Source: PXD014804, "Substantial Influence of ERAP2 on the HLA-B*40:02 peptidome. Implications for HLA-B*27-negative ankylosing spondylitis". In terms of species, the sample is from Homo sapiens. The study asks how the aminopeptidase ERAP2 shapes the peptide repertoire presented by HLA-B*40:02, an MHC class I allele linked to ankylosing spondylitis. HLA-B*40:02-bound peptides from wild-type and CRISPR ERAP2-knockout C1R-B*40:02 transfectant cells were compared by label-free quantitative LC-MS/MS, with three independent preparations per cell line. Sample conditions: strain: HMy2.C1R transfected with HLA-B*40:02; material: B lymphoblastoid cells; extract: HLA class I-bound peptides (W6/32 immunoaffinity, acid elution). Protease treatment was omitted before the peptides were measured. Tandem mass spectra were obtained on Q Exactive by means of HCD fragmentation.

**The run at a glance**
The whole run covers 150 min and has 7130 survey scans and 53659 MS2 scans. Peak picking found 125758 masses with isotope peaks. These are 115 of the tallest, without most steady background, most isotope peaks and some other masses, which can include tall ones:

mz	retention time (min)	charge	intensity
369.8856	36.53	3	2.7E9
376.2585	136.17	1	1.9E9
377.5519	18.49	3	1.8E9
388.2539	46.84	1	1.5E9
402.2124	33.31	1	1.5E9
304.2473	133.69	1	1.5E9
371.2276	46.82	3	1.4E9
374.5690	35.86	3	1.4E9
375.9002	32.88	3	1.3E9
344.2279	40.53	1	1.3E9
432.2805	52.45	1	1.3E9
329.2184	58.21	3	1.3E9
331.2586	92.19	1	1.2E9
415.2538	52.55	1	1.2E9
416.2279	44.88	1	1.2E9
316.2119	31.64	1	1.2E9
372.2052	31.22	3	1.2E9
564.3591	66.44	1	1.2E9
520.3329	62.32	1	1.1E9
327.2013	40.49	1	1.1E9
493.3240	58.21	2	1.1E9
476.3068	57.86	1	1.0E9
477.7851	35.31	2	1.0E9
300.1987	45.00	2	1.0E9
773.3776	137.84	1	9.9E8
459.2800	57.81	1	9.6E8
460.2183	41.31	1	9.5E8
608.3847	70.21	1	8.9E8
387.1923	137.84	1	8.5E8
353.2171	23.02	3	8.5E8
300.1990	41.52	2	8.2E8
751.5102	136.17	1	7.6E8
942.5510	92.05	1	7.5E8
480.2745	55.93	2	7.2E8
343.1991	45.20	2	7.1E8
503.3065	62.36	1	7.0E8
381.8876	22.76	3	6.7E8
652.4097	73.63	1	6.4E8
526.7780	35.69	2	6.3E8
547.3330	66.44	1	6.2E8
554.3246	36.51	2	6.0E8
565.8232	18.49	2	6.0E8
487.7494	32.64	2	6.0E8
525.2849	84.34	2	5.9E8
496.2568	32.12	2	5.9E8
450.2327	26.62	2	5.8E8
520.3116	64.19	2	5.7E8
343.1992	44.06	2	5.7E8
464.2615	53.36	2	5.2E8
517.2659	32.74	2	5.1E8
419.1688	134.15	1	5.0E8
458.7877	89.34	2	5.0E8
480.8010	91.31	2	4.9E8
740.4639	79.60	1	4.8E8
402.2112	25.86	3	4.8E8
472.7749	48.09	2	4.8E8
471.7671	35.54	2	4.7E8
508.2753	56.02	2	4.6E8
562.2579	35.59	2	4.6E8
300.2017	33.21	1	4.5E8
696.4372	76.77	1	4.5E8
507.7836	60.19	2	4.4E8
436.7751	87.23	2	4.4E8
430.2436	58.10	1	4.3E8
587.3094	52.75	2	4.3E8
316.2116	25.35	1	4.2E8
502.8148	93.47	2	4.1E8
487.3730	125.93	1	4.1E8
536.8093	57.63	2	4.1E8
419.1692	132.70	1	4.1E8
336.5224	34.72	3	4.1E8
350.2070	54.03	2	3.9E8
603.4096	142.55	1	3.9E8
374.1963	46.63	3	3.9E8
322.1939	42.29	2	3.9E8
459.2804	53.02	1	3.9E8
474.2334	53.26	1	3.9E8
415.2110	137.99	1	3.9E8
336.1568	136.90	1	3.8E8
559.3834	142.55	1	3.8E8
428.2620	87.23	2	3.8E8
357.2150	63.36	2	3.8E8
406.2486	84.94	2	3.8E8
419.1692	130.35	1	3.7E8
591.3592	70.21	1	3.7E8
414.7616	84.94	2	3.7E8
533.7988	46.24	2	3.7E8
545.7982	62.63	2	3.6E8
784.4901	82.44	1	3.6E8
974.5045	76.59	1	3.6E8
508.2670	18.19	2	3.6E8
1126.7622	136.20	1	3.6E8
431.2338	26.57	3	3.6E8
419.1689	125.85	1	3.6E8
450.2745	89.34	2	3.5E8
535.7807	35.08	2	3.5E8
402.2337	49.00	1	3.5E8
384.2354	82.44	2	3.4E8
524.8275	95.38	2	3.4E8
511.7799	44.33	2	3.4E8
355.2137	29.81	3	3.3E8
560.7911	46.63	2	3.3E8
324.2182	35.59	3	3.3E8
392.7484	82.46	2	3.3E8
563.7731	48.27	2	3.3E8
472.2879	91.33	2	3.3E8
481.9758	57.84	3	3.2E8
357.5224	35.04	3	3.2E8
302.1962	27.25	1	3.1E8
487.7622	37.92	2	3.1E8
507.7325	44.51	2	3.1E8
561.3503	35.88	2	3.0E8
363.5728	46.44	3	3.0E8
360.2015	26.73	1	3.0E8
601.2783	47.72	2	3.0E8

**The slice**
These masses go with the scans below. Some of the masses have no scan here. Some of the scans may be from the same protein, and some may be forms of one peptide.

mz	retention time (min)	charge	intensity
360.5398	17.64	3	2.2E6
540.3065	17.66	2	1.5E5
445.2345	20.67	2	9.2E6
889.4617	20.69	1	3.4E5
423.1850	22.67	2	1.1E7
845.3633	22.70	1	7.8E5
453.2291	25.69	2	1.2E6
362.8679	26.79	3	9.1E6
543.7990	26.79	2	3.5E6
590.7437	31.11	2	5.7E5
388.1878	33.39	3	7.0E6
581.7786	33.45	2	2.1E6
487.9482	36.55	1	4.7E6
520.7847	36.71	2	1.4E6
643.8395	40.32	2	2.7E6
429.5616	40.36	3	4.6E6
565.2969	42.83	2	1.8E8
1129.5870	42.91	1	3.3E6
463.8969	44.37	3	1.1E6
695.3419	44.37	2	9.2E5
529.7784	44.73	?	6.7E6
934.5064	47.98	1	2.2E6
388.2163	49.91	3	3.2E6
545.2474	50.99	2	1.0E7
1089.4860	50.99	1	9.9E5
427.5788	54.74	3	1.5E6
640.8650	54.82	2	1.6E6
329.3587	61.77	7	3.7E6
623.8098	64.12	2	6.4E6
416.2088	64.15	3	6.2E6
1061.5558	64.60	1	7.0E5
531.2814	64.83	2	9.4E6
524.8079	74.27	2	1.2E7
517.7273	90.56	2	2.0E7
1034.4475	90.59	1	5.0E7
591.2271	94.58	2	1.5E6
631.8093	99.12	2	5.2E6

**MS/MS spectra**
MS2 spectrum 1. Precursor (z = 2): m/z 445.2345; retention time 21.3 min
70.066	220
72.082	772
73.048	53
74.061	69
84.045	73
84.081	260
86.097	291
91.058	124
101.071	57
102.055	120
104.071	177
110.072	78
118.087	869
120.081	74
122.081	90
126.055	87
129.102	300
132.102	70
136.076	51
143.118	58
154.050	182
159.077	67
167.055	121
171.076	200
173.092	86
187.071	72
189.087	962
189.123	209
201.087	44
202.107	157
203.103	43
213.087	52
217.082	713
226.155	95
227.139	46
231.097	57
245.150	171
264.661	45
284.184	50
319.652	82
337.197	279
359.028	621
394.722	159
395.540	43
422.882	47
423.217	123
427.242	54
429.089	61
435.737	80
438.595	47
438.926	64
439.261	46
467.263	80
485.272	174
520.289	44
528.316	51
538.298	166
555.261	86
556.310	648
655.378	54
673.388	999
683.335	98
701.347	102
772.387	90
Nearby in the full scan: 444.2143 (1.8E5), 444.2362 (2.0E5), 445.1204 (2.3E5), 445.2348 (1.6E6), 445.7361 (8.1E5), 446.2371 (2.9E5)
Proposed peptides: {"SEPKGTTAV": "good"}
Source protein: Protein SHQ1 homolog (SHQ1, Q6PI26)
Fragment ions:
70.066  Imm-P
72.082  Imm-V
74.061  Imm-T
84.045  Imm-E-H2O
84.081  Imm-K-NH3
102.055  Imm-E
118.087  y1
159.077  int GT
173.092  int TA
189.087  a2
189.123  y2
203.103  int TT
217.082  b2
226.155  int PK
337.197  y7++
485.272  int PKGTT
556.310  int PKGTTA
655.378  y7-H2O
673.388  y7
683.335  b7-H2O
701.347  b7
772.387  b8

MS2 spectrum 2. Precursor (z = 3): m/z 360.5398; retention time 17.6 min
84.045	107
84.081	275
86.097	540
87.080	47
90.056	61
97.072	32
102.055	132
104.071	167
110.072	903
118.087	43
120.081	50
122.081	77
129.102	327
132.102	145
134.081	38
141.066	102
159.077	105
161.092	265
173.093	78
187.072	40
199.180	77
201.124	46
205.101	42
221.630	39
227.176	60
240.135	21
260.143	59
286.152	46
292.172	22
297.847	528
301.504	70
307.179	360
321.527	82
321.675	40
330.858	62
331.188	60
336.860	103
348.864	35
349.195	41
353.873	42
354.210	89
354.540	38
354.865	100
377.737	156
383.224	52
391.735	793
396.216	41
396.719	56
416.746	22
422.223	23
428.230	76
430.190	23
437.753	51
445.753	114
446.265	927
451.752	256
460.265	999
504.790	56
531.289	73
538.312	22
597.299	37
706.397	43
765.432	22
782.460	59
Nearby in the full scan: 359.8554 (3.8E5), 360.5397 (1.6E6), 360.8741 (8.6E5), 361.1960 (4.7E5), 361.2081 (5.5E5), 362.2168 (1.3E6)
Proposed peptides: {"RERIINHAA": "firm"}
Source protein: Endoplasmic reticulum-Golgi intermediate compartment protein 2 (ERGIC2, Q96RQ1)
Fragment ions:
84.045  Imm-E-H2O
86.097  Imm-L/I
90.056  y1
102.055  Imm-E
110.072  Imm-H
161.092  y2
199.180  int II-CO
221.630  b3++
227.176  int II
286.152  b2
354.540  p-H2O+++
354.865  p-NH3+++
383.224  b6-NH3++
391.735  b6++
451.752  b7-NH3++
460.265  b7++
538.312  b4-NH3
765.432  b6-NH3
782.460  b6

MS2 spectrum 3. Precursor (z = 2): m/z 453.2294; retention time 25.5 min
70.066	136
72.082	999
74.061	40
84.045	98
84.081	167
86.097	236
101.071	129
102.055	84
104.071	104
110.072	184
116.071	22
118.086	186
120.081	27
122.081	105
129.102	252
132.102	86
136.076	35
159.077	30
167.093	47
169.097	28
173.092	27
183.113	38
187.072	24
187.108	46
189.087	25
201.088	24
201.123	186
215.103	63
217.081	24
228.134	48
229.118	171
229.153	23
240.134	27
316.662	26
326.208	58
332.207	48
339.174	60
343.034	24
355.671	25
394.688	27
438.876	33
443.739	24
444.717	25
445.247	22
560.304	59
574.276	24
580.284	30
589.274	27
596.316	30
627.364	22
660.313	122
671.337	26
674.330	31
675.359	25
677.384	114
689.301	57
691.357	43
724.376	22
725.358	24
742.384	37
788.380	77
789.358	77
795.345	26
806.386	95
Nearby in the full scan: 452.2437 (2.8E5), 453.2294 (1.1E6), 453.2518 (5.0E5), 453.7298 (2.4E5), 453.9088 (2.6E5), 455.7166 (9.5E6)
Proposed peptides: {"VDM(+15.99)RAAQV": "firm"}
Source protein: Coiled-coil domain-containing protein 50 (CCDC50, Q8IVM0)
Fragment ions:
72.082  Imm-V
84.045  Imm-Q-NH3
101.071  Imm-Q
118.086  y1
187.108  a2
215.103  b2
228.134  y2-H2O
229.118  y2-NH3
394.688  b7++
444.717  p-NH3++
589.274  b5
596.316  b6-CH4SO
660.313  b6
674.330  y6-NH3
691.357  y6
724.376  b7-CH4SO
742.384  y7-CH4SO
788.380  b7
789.358  y7-NH3
806.386  y7

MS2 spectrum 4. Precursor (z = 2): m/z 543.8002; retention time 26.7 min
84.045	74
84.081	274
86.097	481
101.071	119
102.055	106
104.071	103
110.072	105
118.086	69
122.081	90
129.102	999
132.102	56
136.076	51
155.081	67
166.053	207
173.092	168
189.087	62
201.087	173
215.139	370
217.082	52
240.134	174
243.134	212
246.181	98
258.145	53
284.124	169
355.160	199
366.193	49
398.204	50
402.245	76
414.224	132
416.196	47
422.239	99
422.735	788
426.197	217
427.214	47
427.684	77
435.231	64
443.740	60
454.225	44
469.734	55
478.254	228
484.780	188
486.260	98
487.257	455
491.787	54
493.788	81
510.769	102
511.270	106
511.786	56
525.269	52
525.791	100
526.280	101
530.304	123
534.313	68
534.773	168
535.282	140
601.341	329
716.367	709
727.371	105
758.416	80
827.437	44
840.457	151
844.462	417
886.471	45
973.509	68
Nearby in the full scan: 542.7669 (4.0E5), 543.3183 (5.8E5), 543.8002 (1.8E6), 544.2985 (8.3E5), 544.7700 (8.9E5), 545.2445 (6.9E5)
Proposed peptides: {"LEKDAQNRL": "firm"}
Source protein: Transcriptional regulator QRICH1 (QRICH1, Q2TAL8)
Fragment ions:
84.045  Imm-E-H2O
84.081  Imm-K-NH3
86.097  Imm-L/I
101.071  Imm-Q
102.055  Imm-E
132.102  y1
215.139  a2
240.134  int EK-H2O
243.134  b2
258.145  int EK
402.245  y3
414.224  y7-NH3++
422.735  y7++
469.734  b8-NH3++
478.254  b8++
486.260  b4
487.257  y8++
530.304  y4
535.282  p-NH3++
601.341  y5
716.367  y6
827.437  y7-NH3
844.462  y7
973.509  y8

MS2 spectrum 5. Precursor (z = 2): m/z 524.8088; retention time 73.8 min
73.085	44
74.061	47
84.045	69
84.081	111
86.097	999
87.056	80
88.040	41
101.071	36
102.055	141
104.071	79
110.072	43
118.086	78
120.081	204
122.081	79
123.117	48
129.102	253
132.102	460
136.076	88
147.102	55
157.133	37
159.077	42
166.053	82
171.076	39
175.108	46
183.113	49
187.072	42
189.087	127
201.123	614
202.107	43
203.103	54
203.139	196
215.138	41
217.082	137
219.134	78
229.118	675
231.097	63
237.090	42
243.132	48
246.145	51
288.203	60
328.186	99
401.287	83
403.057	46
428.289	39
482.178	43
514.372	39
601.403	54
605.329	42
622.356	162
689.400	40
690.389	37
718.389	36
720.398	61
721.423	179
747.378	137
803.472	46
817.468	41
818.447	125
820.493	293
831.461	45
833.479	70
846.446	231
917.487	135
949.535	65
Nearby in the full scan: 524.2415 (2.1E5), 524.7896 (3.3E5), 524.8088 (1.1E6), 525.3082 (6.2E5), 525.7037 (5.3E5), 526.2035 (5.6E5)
Proposed peptides: {"VEVVKTFNL": "good"}
Source protein: Histone deacetylase 2 (HDAC2, Q92769)
Fragment ions:
74.061  Imm-T
84.045  Imm-E-H2O
84.081  Imm-K-NH3
86.097  Imm-L/I
87.056  Imm-N
102.055  Imm-E
120.081  Imm-F
132.102  y1
201.123  a2
229.118  b2
246.145  y2
328.186  b3
428.289  int VVKT
605.329  y5-NH3
622.356  y5
721.423  y6
803.472  b7
820.493  y7
949.535  y8

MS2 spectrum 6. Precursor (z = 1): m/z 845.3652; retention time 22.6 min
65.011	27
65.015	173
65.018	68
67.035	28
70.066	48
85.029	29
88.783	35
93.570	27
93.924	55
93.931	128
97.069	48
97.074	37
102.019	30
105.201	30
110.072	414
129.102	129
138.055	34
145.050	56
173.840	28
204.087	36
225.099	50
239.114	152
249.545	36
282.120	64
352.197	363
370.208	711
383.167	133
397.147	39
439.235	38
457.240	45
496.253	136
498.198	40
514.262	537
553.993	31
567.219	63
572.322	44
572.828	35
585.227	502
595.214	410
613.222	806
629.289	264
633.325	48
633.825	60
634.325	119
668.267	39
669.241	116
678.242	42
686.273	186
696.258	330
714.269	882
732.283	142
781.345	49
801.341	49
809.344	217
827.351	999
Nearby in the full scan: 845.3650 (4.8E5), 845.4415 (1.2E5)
Proposed peptides: {"SEDGSHTL": "firm"}
Source protein: HLA class I histocompatibility antigen, C alpha chain (HLA-C, P10321)
Fragment ions:
110.072  Imm-H
225.099  int SH
239.114  int HT
282.120  int GSH
352.197  y3-H2O
370.208  y3
383.167  int GSHT
397.147  int DGSH
457.240  y4
496.253  y5-H2O
514.262  y5
585.227  a6
595.214  b6-H2O
613.222  b6
629.289  y6
686.273  a7
696.258  b7-H2O
714.269  b7
827.351  p-H2O

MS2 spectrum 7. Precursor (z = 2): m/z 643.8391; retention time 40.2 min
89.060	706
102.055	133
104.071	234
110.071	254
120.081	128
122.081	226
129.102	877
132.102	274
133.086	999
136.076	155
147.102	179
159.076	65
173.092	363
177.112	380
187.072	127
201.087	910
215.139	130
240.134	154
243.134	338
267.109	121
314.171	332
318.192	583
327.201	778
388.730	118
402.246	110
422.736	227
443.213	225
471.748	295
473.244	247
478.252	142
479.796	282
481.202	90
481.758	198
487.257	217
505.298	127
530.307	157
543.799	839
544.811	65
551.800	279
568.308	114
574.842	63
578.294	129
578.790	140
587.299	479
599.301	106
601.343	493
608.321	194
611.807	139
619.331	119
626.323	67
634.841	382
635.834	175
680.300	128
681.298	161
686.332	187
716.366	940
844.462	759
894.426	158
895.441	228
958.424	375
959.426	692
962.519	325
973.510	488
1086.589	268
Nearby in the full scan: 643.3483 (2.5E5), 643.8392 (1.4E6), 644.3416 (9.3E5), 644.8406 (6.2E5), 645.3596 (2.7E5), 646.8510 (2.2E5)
Relative to scan 4, this peptide measures about 200.08 Da heavier. The peaks in common include scan 4's y3, y4, y5, y6, y7, y7++, y8 and y8++. Moved by the same mass, divided by the ion's charge: that scan's b2 to 443.213 (b4 here), b4 to 686.332 (b6 here), b8++ to 578.294 (b10++ here).
Proposed peptides: {"AELEKDAQNRL": "firm"}
Source protein: Transcriptional regulator QRICH1 (QRICH1, Q2TAL8)
Fragment ions:
102.055  Imm-E
132.102  y1
173.092  a2
201.087  b2
314.171  b3
402.246  y3
422.736  y7++
443.213  b4
478.252  y8-H2O++
487.257  y8++
530.307  y4
543.799  y9++
578.294  b10++
601.343  y5
608.321  y10++
686.332  b6
716.366  y6
844.462  y7
973.510  y8
1086.589  y9

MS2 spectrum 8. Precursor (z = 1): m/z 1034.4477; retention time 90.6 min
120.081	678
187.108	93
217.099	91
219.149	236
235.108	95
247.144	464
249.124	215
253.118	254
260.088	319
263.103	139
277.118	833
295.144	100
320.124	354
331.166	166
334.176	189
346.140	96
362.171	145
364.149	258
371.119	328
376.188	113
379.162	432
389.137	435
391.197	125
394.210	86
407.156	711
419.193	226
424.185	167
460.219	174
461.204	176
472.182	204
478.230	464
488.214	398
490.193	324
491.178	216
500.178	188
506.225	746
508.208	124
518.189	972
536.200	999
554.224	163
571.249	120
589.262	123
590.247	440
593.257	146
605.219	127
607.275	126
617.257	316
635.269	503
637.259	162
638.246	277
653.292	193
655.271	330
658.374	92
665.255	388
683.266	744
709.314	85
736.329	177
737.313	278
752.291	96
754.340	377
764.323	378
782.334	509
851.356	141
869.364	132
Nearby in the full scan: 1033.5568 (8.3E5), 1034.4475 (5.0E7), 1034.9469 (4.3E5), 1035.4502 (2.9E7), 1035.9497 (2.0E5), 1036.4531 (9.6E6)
Proposed peptides: {"FESGDFVSF": "firm"}
Source protein: Ubiquitin-like modifier-activating enzyme 1 (UBA1, P22314)
Fragment ions:
120.081  Imm-F
235.108  y2-H2O
249.124  a2
253.118  y2
260.088  int SGD
277.118  b2
320.124  int GDF
334.176  y3-H2O
362.171  int DFV
364.149  b3
407.156  int SGDF
419.193  int GDFV
518.189  b5-H2O
536.200  b5
653.292  y6-H2O
655.271  a6
665.255  b6-H2O
683.266  b6
754.340  a7
764.323  b7-H2O
782.334  b7
851.356  b8-H2O
869.364  b8

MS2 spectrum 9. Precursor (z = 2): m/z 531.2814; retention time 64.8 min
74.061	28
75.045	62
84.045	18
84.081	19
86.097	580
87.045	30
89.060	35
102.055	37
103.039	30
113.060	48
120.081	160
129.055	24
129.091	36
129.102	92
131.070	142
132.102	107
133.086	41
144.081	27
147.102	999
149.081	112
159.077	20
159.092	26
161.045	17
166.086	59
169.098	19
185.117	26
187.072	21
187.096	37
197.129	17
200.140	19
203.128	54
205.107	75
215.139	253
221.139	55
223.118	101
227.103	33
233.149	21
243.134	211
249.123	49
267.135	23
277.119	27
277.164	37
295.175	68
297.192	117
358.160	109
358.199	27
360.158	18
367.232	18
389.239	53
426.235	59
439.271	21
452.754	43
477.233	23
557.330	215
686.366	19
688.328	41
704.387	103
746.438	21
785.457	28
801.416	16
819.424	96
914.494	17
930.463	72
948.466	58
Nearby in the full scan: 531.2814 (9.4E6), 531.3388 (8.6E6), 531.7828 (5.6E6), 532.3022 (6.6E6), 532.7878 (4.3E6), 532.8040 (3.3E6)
Proposed peptides: {"IEDFPAKEL": "firm"}
Source protein: Sphingomyelin phosphodiesterase 4 (SMPD4, Q9NXE4)
Fragment ions:
84.045  Imm-E-H2O
84.081  Imm-K-NH3
86.097  Imm-L/I
102.055  Imm-E
120.081  Imm-F
132.102  y1
169.098  int PA
200.140  int AK
215.139  a2
243.134  b2
297.192  int PAK
358.160  b3
360.158  int DFP
389.239  y3
426.235  int PAKE
557.330  y5
801.416  b7
819.424  y7
930.463  b8
948.466  y8

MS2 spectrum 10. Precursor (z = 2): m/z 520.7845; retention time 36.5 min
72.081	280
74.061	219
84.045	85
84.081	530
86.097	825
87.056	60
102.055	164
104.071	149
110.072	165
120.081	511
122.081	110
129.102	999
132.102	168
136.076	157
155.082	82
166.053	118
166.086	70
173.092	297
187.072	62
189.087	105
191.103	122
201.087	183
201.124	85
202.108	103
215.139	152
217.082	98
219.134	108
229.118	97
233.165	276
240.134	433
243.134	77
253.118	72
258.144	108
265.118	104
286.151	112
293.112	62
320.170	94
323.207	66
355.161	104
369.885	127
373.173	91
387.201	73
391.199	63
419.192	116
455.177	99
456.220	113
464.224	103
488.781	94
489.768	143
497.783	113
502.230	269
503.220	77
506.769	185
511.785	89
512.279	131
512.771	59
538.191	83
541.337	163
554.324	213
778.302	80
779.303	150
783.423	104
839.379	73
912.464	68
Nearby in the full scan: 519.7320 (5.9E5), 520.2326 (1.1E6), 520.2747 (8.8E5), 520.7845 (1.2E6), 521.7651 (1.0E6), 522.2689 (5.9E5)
Proposed peptides: {"KETSIKTSF": "good"}
Source protein: Transmembrane protein 181 (TMEM181, Q9P2C4)
Fragment ions:
74.061  Imm-T
84.045  Imm-E-H2O
84.081  Imm-K-NH3
86.097  Imm-L/I
102.055  Imm-E
120.081  Imm-F
166.086  y1
240.134  b2-H2O
253.118  y2
258.144  b2
783.423  y7
912.464  y8

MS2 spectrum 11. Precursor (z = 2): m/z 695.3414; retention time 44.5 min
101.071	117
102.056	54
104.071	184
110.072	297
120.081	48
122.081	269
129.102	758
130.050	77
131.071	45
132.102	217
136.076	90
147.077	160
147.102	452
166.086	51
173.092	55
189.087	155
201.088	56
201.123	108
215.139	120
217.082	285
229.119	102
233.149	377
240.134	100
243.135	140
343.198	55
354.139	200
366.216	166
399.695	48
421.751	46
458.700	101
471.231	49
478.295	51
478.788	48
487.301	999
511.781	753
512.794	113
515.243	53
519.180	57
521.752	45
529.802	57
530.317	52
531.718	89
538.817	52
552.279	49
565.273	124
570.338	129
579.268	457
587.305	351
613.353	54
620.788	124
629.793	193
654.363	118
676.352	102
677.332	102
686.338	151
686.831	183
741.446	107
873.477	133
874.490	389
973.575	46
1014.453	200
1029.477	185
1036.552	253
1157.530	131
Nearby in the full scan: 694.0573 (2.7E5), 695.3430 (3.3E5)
Proposed peptides: {"SEHYQRDIQTL": "firm"}
Source protein: Coiled-coil domain-containing protein 77 (CCDC77, Q9BR77)
Fragment ions:
101.071  Imm-Q
102.056  Imm-E
110.072  Imm-H
132.102  y1
136.076  Imm-Y
189.087  a2
215.139  y2-H2O
217.082  b2
233.149  y2
343.198  y3-H2O
354.139  b3
458.700  b7++
515.243  b8++
579.268  b9++
587.305  y9++
620.788  b10-H2O++
629.793  b10++
686.338  p-H2O++
686.831  p-NH3++
873.477  y7
1029.477  b8
1036.552  y8
1157.530  b9

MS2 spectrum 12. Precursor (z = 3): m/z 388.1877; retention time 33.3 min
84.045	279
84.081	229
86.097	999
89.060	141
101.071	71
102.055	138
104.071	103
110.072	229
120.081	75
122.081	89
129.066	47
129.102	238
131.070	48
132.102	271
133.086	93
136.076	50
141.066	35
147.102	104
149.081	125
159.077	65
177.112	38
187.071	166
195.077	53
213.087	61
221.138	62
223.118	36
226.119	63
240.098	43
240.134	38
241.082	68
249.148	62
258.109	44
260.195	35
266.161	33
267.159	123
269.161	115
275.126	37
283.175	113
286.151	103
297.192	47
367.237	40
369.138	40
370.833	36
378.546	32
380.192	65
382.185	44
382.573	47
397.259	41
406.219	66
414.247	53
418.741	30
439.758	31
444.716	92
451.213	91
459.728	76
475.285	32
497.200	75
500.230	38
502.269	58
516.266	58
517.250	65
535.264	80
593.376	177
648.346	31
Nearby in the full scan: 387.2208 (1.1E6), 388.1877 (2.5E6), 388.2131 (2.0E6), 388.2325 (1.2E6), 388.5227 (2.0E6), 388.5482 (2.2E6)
Proposed peptides: {"QEQEIEHHL": "firm"}
Source protein: Coiled-coil domain-containing protein 50 (CCDC50, Q8IVM0)
Fragment ions:
84.045  Imm-E-H2O
86.097  Imm-L/I
101.071  a1
102.055  Imm-E
110.072  Imm-H
132.102  y1
240.098  b2-H2O
241.082  b2-NH3
258.109  b2
269.161  y2
369.138  b3-NH3
380.192  y6-H2O++
382.185  p-H2O+++
406.219  y3
444.716  y7-NH3++
497.200  b4-H2O
517.250  y4-H2O
535.264  y4
648.346  y5

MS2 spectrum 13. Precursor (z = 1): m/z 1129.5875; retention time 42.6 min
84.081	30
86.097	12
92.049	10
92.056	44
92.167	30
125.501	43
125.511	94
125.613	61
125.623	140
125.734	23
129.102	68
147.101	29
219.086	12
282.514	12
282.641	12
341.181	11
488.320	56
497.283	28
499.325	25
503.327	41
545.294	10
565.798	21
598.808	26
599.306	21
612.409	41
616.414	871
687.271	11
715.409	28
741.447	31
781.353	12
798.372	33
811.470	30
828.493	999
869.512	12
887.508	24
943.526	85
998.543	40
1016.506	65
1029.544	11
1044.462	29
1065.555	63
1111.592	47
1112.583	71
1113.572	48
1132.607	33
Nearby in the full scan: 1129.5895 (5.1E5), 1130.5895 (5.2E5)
Proposed peptides: {"GEDPDKRISI": "firm"}
Source protein: Histone deacetylase 2 (HDAC2, Q92769)
Fragment ions:
84.081  Imm-K-NH3
86.097  Imm-L/I
341.181  int PDK
488.320  y4
497.283  int PDKR
616.414  y5
781.353  b7-NH3
798.372  b7
811.470  y7-NH3
828.493  y7
943.526  y8
Probable co-eluting peptide: LEKKIEQEL (1+), giving b4 499.325, b5 612.409, b6 741.447, b7 869.512

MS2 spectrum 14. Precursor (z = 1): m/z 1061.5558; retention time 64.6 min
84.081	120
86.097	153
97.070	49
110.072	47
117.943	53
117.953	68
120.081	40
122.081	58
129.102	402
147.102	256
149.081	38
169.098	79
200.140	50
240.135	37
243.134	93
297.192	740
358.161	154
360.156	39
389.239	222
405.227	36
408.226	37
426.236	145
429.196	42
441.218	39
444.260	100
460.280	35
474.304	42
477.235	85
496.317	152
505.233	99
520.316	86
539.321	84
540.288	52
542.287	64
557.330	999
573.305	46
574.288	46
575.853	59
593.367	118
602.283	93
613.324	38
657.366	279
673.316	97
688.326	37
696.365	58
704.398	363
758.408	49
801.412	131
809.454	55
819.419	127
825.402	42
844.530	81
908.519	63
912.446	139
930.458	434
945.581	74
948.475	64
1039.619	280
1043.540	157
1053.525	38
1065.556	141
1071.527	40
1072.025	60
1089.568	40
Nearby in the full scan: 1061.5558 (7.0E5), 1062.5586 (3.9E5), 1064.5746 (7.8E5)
The same neutral mass as scan 9, in a different charge state and at about the same time. Shared peaks include scan 9's b2, b3, b7, b8, y3, y5, y7 and y8.
Proposed peptides: {"IEDFPAKEL": "firm"}
Source protein: Sphingomyelin phosphodiesterase 4 (SMPD4, Q9NXE4)
Fragment ions:
84.081  Imm-K-NH3
86.097  Imm-L/I
120.081  Imm-F
169.098  int PA
200.140  int AK
243.134  b2
297.192  int PAK
358.161  b3
360.156  int DFP
389.239  y3
426.236  int PAKE
444.260  int FPAK
460.280  y4
477.235  a4
505.233  b4
539.321  y5-H2O
557.330  y5
574.288  a5
602.283  b5
673.316  b6
704.398  y6
801.412  b7
819.419  y7
912.446  b8-H2O
930.458  b8
948.475  y8
1043.540  p-H2O

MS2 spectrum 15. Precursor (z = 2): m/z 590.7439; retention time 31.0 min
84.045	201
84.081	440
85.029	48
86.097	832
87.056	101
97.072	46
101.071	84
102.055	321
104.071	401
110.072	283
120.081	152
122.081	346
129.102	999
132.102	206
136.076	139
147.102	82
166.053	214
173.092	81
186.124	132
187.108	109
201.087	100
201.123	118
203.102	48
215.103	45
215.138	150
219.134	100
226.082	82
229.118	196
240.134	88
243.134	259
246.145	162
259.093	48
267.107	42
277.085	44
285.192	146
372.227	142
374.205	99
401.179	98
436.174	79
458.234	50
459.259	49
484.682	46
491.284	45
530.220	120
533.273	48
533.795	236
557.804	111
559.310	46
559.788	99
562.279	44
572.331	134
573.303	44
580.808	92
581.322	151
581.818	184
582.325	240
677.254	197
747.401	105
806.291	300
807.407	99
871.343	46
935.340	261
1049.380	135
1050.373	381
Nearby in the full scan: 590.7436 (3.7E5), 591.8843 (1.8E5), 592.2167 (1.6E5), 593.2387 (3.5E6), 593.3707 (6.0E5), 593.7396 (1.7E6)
Proposed peptides: {"REDEM(+15.99)EENL": "firm"}
Source protein: Synaptosomal-associated protein 23 (SNAP23, O00161)
Fragment ions:
84.045  Imm-E-H2O
86.097  Imm-L/I
87.056  Imm-N
102.055  Imm-E
132.102  y1
229.118  y2-NH3
246.145  y2
401.179  b3
530.220  b4
677.254  b5
806.291  b6
871.343  b7-CH4SO
935.340  b7
1049.380  b8

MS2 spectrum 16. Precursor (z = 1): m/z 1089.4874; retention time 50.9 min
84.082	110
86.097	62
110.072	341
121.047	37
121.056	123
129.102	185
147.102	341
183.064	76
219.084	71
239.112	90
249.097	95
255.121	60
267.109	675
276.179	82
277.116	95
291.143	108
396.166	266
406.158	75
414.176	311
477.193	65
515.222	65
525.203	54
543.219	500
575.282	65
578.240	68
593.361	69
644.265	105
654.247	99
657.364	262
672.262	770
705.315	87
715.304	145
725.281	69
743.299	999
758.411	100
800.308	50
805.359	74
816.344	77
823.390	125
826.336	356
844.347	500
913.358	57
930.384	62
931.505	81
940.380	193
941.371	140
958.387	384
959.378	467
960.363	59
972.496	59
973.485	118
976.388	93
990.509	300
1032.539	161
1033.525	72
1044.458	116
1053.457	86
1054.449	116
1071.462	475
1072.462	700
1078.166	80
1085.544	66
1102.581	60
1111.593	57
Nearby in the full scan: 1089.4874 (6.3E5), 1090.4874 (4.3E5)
Proposed peptides: {"HEFEEATNL": "firm"}
Source protein: Protein YIPF2 (YIPF2, Q9BWQ6)
Fragment ions:
86.097  Imm-L/I
110.072  Imm-H
239.112  a2
267.109  b2
277.116  int EF
406.158  int EFE
414.176  b3
515.222  a4
543.219  b4
644.265  a5
654.247  b5-H2O
672.262  b5
715.304  a6
743.299  b6
823.390  y7
826.336  b7-H2O
844.347  b7
940.380  b8-H2O
941.371  b8-NH3
958.387  b8
1072.462  p-NH3

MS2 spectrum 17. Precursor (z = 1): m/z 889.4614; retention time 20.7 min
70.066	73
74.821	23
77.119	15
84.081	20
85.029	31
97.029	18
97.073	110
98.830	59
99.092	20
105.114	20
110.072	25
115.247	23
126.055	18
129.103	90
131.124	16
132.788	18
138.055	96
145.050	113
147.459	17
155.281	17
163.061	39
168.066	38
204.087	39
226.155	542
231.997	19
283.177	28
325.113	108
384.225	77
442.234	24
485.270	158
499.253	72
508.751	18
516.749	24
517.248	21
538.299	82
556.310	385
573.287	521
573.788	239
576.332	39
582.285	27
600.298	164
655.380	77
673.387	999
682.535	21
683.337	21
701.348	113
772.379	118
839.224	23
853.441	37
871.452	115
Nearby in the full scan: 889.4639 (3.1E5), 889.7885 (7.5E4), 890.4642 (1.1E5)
The same neutral mass as scan 1, at another charge. Recurring here: scan 1's b7, b8 and y7.
Proposed peptides: {"SEPKGTTAV": "firm"}
Source protein: Protein SHQ1 homolog (SHQ1, Q6PI26)
Fragment ions:
70.066  Imm-P
84.081  Imm-K-NH3
283.177  int PKG
384.225  int PKGT
442.234  b4
485.270  int PKGTT
499.253  b5
556.310  int PKGTTA
576.332  y6
582.285  b6-H2O
600.298  b6
655.380  y7-H2O
673.387  y7
683.337  b7-H2O
701.348  b7
772.379  b8
871.452  p-H2O

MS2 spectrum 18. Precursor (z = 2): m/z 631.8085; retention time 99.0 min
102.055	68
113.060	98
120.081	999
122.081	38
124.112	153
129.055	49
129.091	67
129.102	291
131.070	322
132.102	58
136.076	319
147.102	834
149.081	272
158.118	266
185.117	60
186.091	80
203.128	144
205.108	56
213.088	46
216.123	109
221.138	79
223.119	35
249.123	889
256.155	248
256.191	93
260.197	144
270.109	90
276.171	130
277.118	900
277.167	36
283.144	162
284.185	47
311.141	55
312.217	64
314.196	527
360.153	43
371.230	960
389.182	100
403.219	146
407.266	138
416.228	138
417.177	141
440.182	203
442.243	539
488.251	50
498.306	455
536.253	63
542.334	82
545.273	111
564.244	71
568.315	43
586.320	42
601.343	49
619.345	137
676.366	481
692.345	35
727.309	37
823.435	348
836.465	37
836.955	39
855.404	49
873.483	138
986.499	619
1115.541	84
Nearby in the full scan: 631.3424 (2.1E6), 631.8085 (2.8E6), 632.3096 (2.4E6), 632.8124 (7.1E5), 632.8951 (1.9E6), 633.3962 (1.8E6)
Proposed peptides: {"FEYFGPDFKL": "firm"}
Source protein: Histone deacetylase 2 (HDAC2, Q92769) (or a close relative)
Fragment ions:
102.055  Imm-E
120.081  Imm-F
132.102  y1
136.076  Imm-Y
213.088  int PD
249.123  a2
260.197  y2
270.109  int GPD
276.171  int FK
277.118  b2
283.144  int YF-CO
311.141  int YF
360.153  int PDF
403.219  y7-H2O++
407.266  y3
417.177  int FGPD
440.182  b3
488.251  int PDFK
619.345  y5
676.366  y6
823.435  y7
986.499  y8
1115.541  y9

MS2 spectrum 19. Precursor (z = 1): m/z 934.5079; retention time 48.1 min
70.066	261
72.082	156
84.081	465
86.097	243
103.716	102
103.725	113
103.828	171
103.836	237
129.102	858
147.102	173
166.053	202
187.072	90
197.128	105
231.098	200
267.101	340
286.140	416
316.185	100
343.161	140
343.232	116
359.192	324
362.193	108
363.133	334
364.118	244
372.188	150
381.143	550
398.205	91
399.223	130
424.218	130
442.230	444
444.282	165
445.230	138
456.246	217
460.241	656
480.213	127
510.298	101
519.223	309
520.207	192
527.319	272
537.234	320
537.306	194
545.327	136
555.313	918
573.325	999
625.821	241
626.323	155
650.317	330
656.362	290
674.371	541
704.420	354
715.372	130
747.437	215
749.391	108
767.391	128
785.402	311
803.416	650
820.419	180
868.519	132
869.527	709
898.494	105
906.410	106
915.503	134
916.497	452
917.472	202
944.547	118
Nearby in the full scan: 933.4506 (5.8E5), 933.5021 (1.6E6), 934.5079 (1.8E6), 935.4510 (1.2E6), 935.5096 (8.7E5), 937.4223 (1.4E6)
Proposed peptides: {"TEKTLTEL": "firm"}
Source protein: Synaptosomal-associated protein 23 (SNAP23, O00161)
Fragment ions:
84.081  Imm-K-NH3
86.097  Imm-L/I
231.098  b2
316.185  int TLT
343.232  int KTL
359.192  b3
362.193  y3
442.230  b4-H2O
444.282  int KTLT
445.230  int TLTE
460.241  b4
545.327  a5
555.313  b5-H2O
573.325  b5
656.362  b6-H2O
674.371  b6
704.420  y6
785.402  b7-H2O
803.416  b7
916.497  p-H2O
Probable co-eluting peptide: GEVIGVNTM(+15.99) (1+), giving y1 166.053, b2 187.072, y2 267.101, b3 286.140, y3 381.143, b4 399.223, b5 456.246, y4 480.213, y5 537.234, y6 650.317, y7 749.391

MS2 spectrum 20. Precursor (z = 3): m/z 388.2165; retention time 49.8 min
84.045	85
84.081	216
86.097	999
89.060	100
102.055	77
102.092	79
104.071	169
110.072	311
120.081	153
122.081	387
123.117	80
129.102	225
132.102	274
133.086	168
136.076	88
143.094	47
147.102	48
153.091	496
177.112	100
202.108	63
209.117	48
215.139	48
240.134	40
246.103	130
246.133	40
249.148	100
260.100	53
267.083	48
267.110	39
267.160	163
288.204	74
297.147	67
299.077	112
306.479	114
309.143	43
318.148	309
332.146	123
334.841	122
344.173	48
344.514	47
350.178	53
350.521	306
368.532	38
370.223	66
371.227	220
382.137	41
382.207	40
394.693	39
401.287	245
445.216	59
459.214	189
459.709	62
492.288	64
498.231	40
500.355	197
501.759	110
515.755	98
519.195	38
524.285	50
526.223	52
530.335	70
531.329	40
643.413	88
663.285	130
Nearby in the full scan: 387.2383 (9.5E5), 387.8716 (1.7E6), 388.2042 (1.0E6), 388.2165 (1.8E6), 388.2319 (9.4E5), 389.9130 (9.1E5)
Proposed peptides: {"(-17.03)-QEREHVLRL": "firm"}
Source protein: Coiled-coil domain-containing protein 77 (CCDC77, Q9BR77)
Fragment ions:
84.045  a1
86.097  Imm-L/I
102.055  Imm-E
110.072  Imm-H
132.102  y1
288.204  y2
332.146  b5++
401.287  y3
498.231  a4
500.355  y4
526.223  b4
663.285  b5

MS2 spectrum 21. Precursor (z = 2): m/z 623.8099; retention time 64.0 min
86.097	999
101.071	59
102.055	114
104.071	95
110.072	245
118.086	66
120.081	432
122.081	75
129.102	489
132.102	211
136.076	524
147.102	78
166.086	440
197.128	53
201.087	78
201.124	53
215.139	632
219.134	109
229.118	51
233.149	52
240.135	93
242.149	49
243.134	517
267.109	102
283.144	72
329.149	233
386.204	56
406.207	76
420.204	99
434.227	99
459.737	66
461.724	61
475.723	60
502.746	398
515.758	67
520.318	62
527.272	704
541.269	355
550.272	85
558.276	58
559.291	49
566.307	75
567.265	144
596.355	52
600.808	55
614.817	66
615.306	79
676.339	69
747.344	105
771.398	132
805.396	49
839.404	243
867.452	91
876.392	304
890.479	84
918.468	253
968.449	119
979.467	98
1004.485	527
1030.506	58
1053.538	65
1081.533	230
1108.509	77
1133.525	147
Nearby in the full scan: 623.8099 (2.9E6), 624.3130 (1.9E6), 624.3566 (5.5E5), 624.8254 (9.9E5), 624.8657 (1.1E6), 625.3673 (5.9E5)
Proposed peptides: {"LEKERDFYF": "firm"}
Source protein: Microtubule-associated protein RP/EB family member 1 (MAPRE1, Q15691) (or a close relative)
Fragment ions:
86.097  Imm-L/I
102.055  Imm-E
120.081  Imm-F
136.076  Imm-Y
166.086  y1
215.139  a2
243.134  b2
329.149  y2
386.204  b6++
459.737  b7++
502.746  y7++
541.269  b8++
567.265  y8++
747.344  y5
771.398  b6
876.392  y6
890.479  a7
918.468  b7
1004.485  y7
1053.538  a8
1081.533  b8
1133.525  y8

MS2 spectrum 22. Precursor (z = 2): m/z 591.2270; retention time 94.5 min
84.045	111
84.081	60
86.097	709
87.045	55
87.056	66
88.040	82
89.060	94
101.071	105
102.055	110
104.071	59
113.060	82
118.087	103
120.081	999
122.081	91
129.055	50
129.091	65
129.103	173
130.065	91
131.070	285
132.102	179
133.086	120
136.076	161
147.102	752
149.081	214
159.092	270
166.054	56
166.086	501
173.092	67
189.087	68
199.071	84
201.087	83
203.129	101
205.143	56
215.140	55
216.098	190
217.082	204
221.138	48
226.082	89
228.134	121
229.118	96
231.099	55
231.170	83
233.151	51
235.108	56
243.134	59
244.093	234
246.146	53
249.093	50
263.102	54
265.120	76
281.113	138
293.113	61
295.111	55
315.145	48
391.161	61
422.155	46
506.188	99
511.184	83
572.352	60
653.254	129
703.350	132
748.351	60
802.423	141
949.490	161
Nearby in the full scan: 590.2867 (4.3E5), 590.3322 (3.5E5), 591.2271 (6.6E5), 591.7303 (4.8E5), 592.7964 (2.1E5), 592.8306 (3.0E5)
Proposed peptides: {"NEFDFM(+15.99)TDF": "firm"}
Source protein: Cbp/p300-interacting transactivator 2 (CITED2, Q99967)
Fragment ions:
84.045  Imm-E-H2O
87.056  a1
88.040  Imm-D
102.055  Imm-E
120.081  Imm-F
166.086  y1
216.098  a2
226.082  b2-H2O
244.093  b2
263.102  y2-H2O
281.113  y2
391.161  b3
506.188  b4
511.184  y4-H2O
653.254  b5

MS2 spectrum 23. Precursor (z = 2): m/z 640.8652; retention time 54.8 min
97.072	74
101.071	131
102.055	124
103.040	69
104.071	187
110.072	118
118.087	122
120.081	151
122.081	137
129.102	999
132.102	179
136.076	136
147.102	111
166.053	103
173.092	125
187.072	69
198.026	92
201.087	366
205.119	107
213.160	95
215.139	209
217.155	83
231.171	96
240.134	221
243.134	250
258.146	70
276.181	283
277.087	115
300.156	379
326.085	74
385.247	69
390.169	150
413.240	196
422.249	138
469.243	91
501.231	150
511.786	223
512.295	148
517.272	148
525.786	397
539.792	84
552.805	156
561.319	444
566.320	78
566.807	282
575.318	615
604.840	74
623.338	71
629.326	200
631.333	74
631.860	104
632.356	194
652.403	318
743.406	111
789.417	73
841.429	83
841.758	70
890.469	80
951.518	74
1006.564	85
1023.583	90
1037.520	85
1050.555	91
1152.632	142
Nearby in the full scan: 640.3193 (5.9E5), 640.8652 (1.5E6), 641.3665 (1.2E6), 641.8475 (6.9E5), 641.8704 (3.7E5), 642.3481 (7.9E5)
Proposed peptides: {"KEQDKPPNLVL": "firm"}
Source protein: Peptidyl-prolyl cis-trans isomerase-like 4 (PPIL4, Q8WUA2)
Fragment ions:
101.071  Imm-Q
102.055  Imm-E
132.102  y1
213.160  y2-H2O
231.171  y2
240.134  b2-H2O
258.146  b2
469.243  b8++
501.231  b4
512.295  y9++
517.272  b9-NH3++
525.786  b9++
566.807  b10-NH3++
575.318  b10++
629.326  b5
631.860  p-H2O++
632.356  p-NH3++
652.403  y6
1006.564  y9-NH3
1023.583  y9
1050.555  b9
1152.632  y10

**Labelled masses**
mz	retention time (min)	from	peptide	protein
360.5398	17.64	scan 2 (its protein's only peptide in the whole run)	RERIINHAA	ERGIC2 (rests on one peptide)
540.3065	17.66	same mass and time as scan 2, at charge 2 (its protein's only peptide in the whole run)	RERIINHAA	ERGIC2 (rests on one peptide)
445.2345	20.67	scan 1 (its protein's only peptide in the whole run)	SEPKGTTAV	SHQ1 (rests on one peptide)
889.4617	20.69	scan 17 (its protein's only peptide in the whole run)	SEPKGTTAV	SHQ1 (rests on one peptide)
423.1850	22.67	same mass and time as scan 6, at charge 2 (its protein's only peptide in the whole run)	SEDGSHTL	HLA-C (rests on one peptide)
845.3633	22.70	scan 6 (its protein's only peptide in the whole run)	SEDGSHTL	HLA-C (rests on one peptide)
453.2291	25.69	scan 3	VDM(+15.99)RAAQV	CCDC50
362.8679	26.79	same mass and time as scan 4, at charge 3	LEKDAQNRL	QRICH1
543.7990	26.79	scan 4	LEKDAQNRL	QRICH1
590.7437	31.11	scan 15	REDEM(+15.99)EENL	SNAP23
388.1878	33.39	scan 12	QEQEIEHHL	CCDC50
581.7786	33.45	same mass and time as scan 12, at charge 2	QEQEIEHHL	CCDC50
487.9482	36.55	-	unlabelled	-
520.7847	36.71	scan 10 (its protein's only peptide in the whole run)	KETSIKTSF	TMEM181 (rests on one peptide)
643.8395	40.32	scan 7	AELEKDAQNRL	QRICH1
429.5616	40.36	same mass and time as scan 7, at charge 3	AELEKDAQNRL	QRICH1
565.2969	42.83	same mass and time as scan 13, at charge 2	GEDPDKRISI	HDAC2
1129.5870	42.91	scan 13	GEDPDKRISI	HDAC2
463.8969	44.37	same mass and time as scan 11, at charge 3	SEHYQRDIQTL	CCDC77
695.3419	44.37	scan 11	SEHYQRDIQTL	CCDC77
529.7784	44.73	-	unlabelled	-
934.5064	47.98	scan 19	TEKTLTEL	SNAP23
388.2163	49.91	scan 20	(-17.03)-QEREHVLRL	CCDC77
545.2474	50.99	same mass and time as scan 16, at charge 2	HEFEEATNL	YIPF2
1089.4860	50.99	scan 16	HEFEEATNL	YIPF2
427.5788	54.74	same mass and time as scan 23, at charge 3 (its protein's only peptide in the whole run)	KEQDKPPNLVL	PPIL4 (rests on one peptide)
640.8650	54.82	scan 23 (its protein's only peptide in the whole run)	KEQDKPPNLVL	PPIL4 (rests on one peptide)
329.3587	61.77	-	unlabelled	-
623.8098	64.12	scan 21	LEKERDFYF	MAPRE1 (or a close relative)
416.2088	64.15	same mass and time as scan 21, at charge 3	LEKERDFYF	MAPRE1 (or a close relative)
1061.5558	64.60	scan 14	IEDFPAKEL	SMPD4
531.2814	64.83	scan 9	IEDFPAKEL	SMPD4
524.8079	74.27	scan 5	VEVVKTFNL	HDAC2
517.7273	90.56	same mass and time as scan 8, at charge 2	FESGDFVSF	UBA1
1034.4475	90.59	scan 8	FESGDFVSF	UBA1
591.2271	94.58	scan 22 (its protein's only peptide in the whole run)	NEFDFM(+15.99)TDF	CITED2 (rests on one peptide)
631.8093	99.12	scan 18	FEYFGPDFKL	HDAC2 (or a close relative)

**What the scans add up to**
- Scans 3 and 12: 2 peptides of Coiled-coil domain-containing protein 50 (CCDC50, Q8IVM0). These scans cover residues 34-42 and 192-199 of its 306 residues.
- Scans 4 and 7: 2 peptides of Transcriptional regulator QRICH1 (QRICH1, Q2TAL8). These scans cover residues 491-501 of its 776 residues.
- Scans 5, 13 and 18: 3 peptides of Histone deacetylase 2 (HDAC2, Q92769). These scans cover residues 286-294, 335-344 and 399-408 of its 488 residues. 1 of the peptides could also come from a close relative.
- Scans 11 and 20: 2 peptides of Coiled-coil domain-containing protein 77 (CCDC77, Q9BR77). These scans cover residues 120-128 and 211-221 of its 488 residues.
- Scans 15 and 19: 2 peptides of Synaptosomal-associated protein 23 (SNAP23, O00161). These scans cover residues 69-76 and 148-156 of its 211 residues.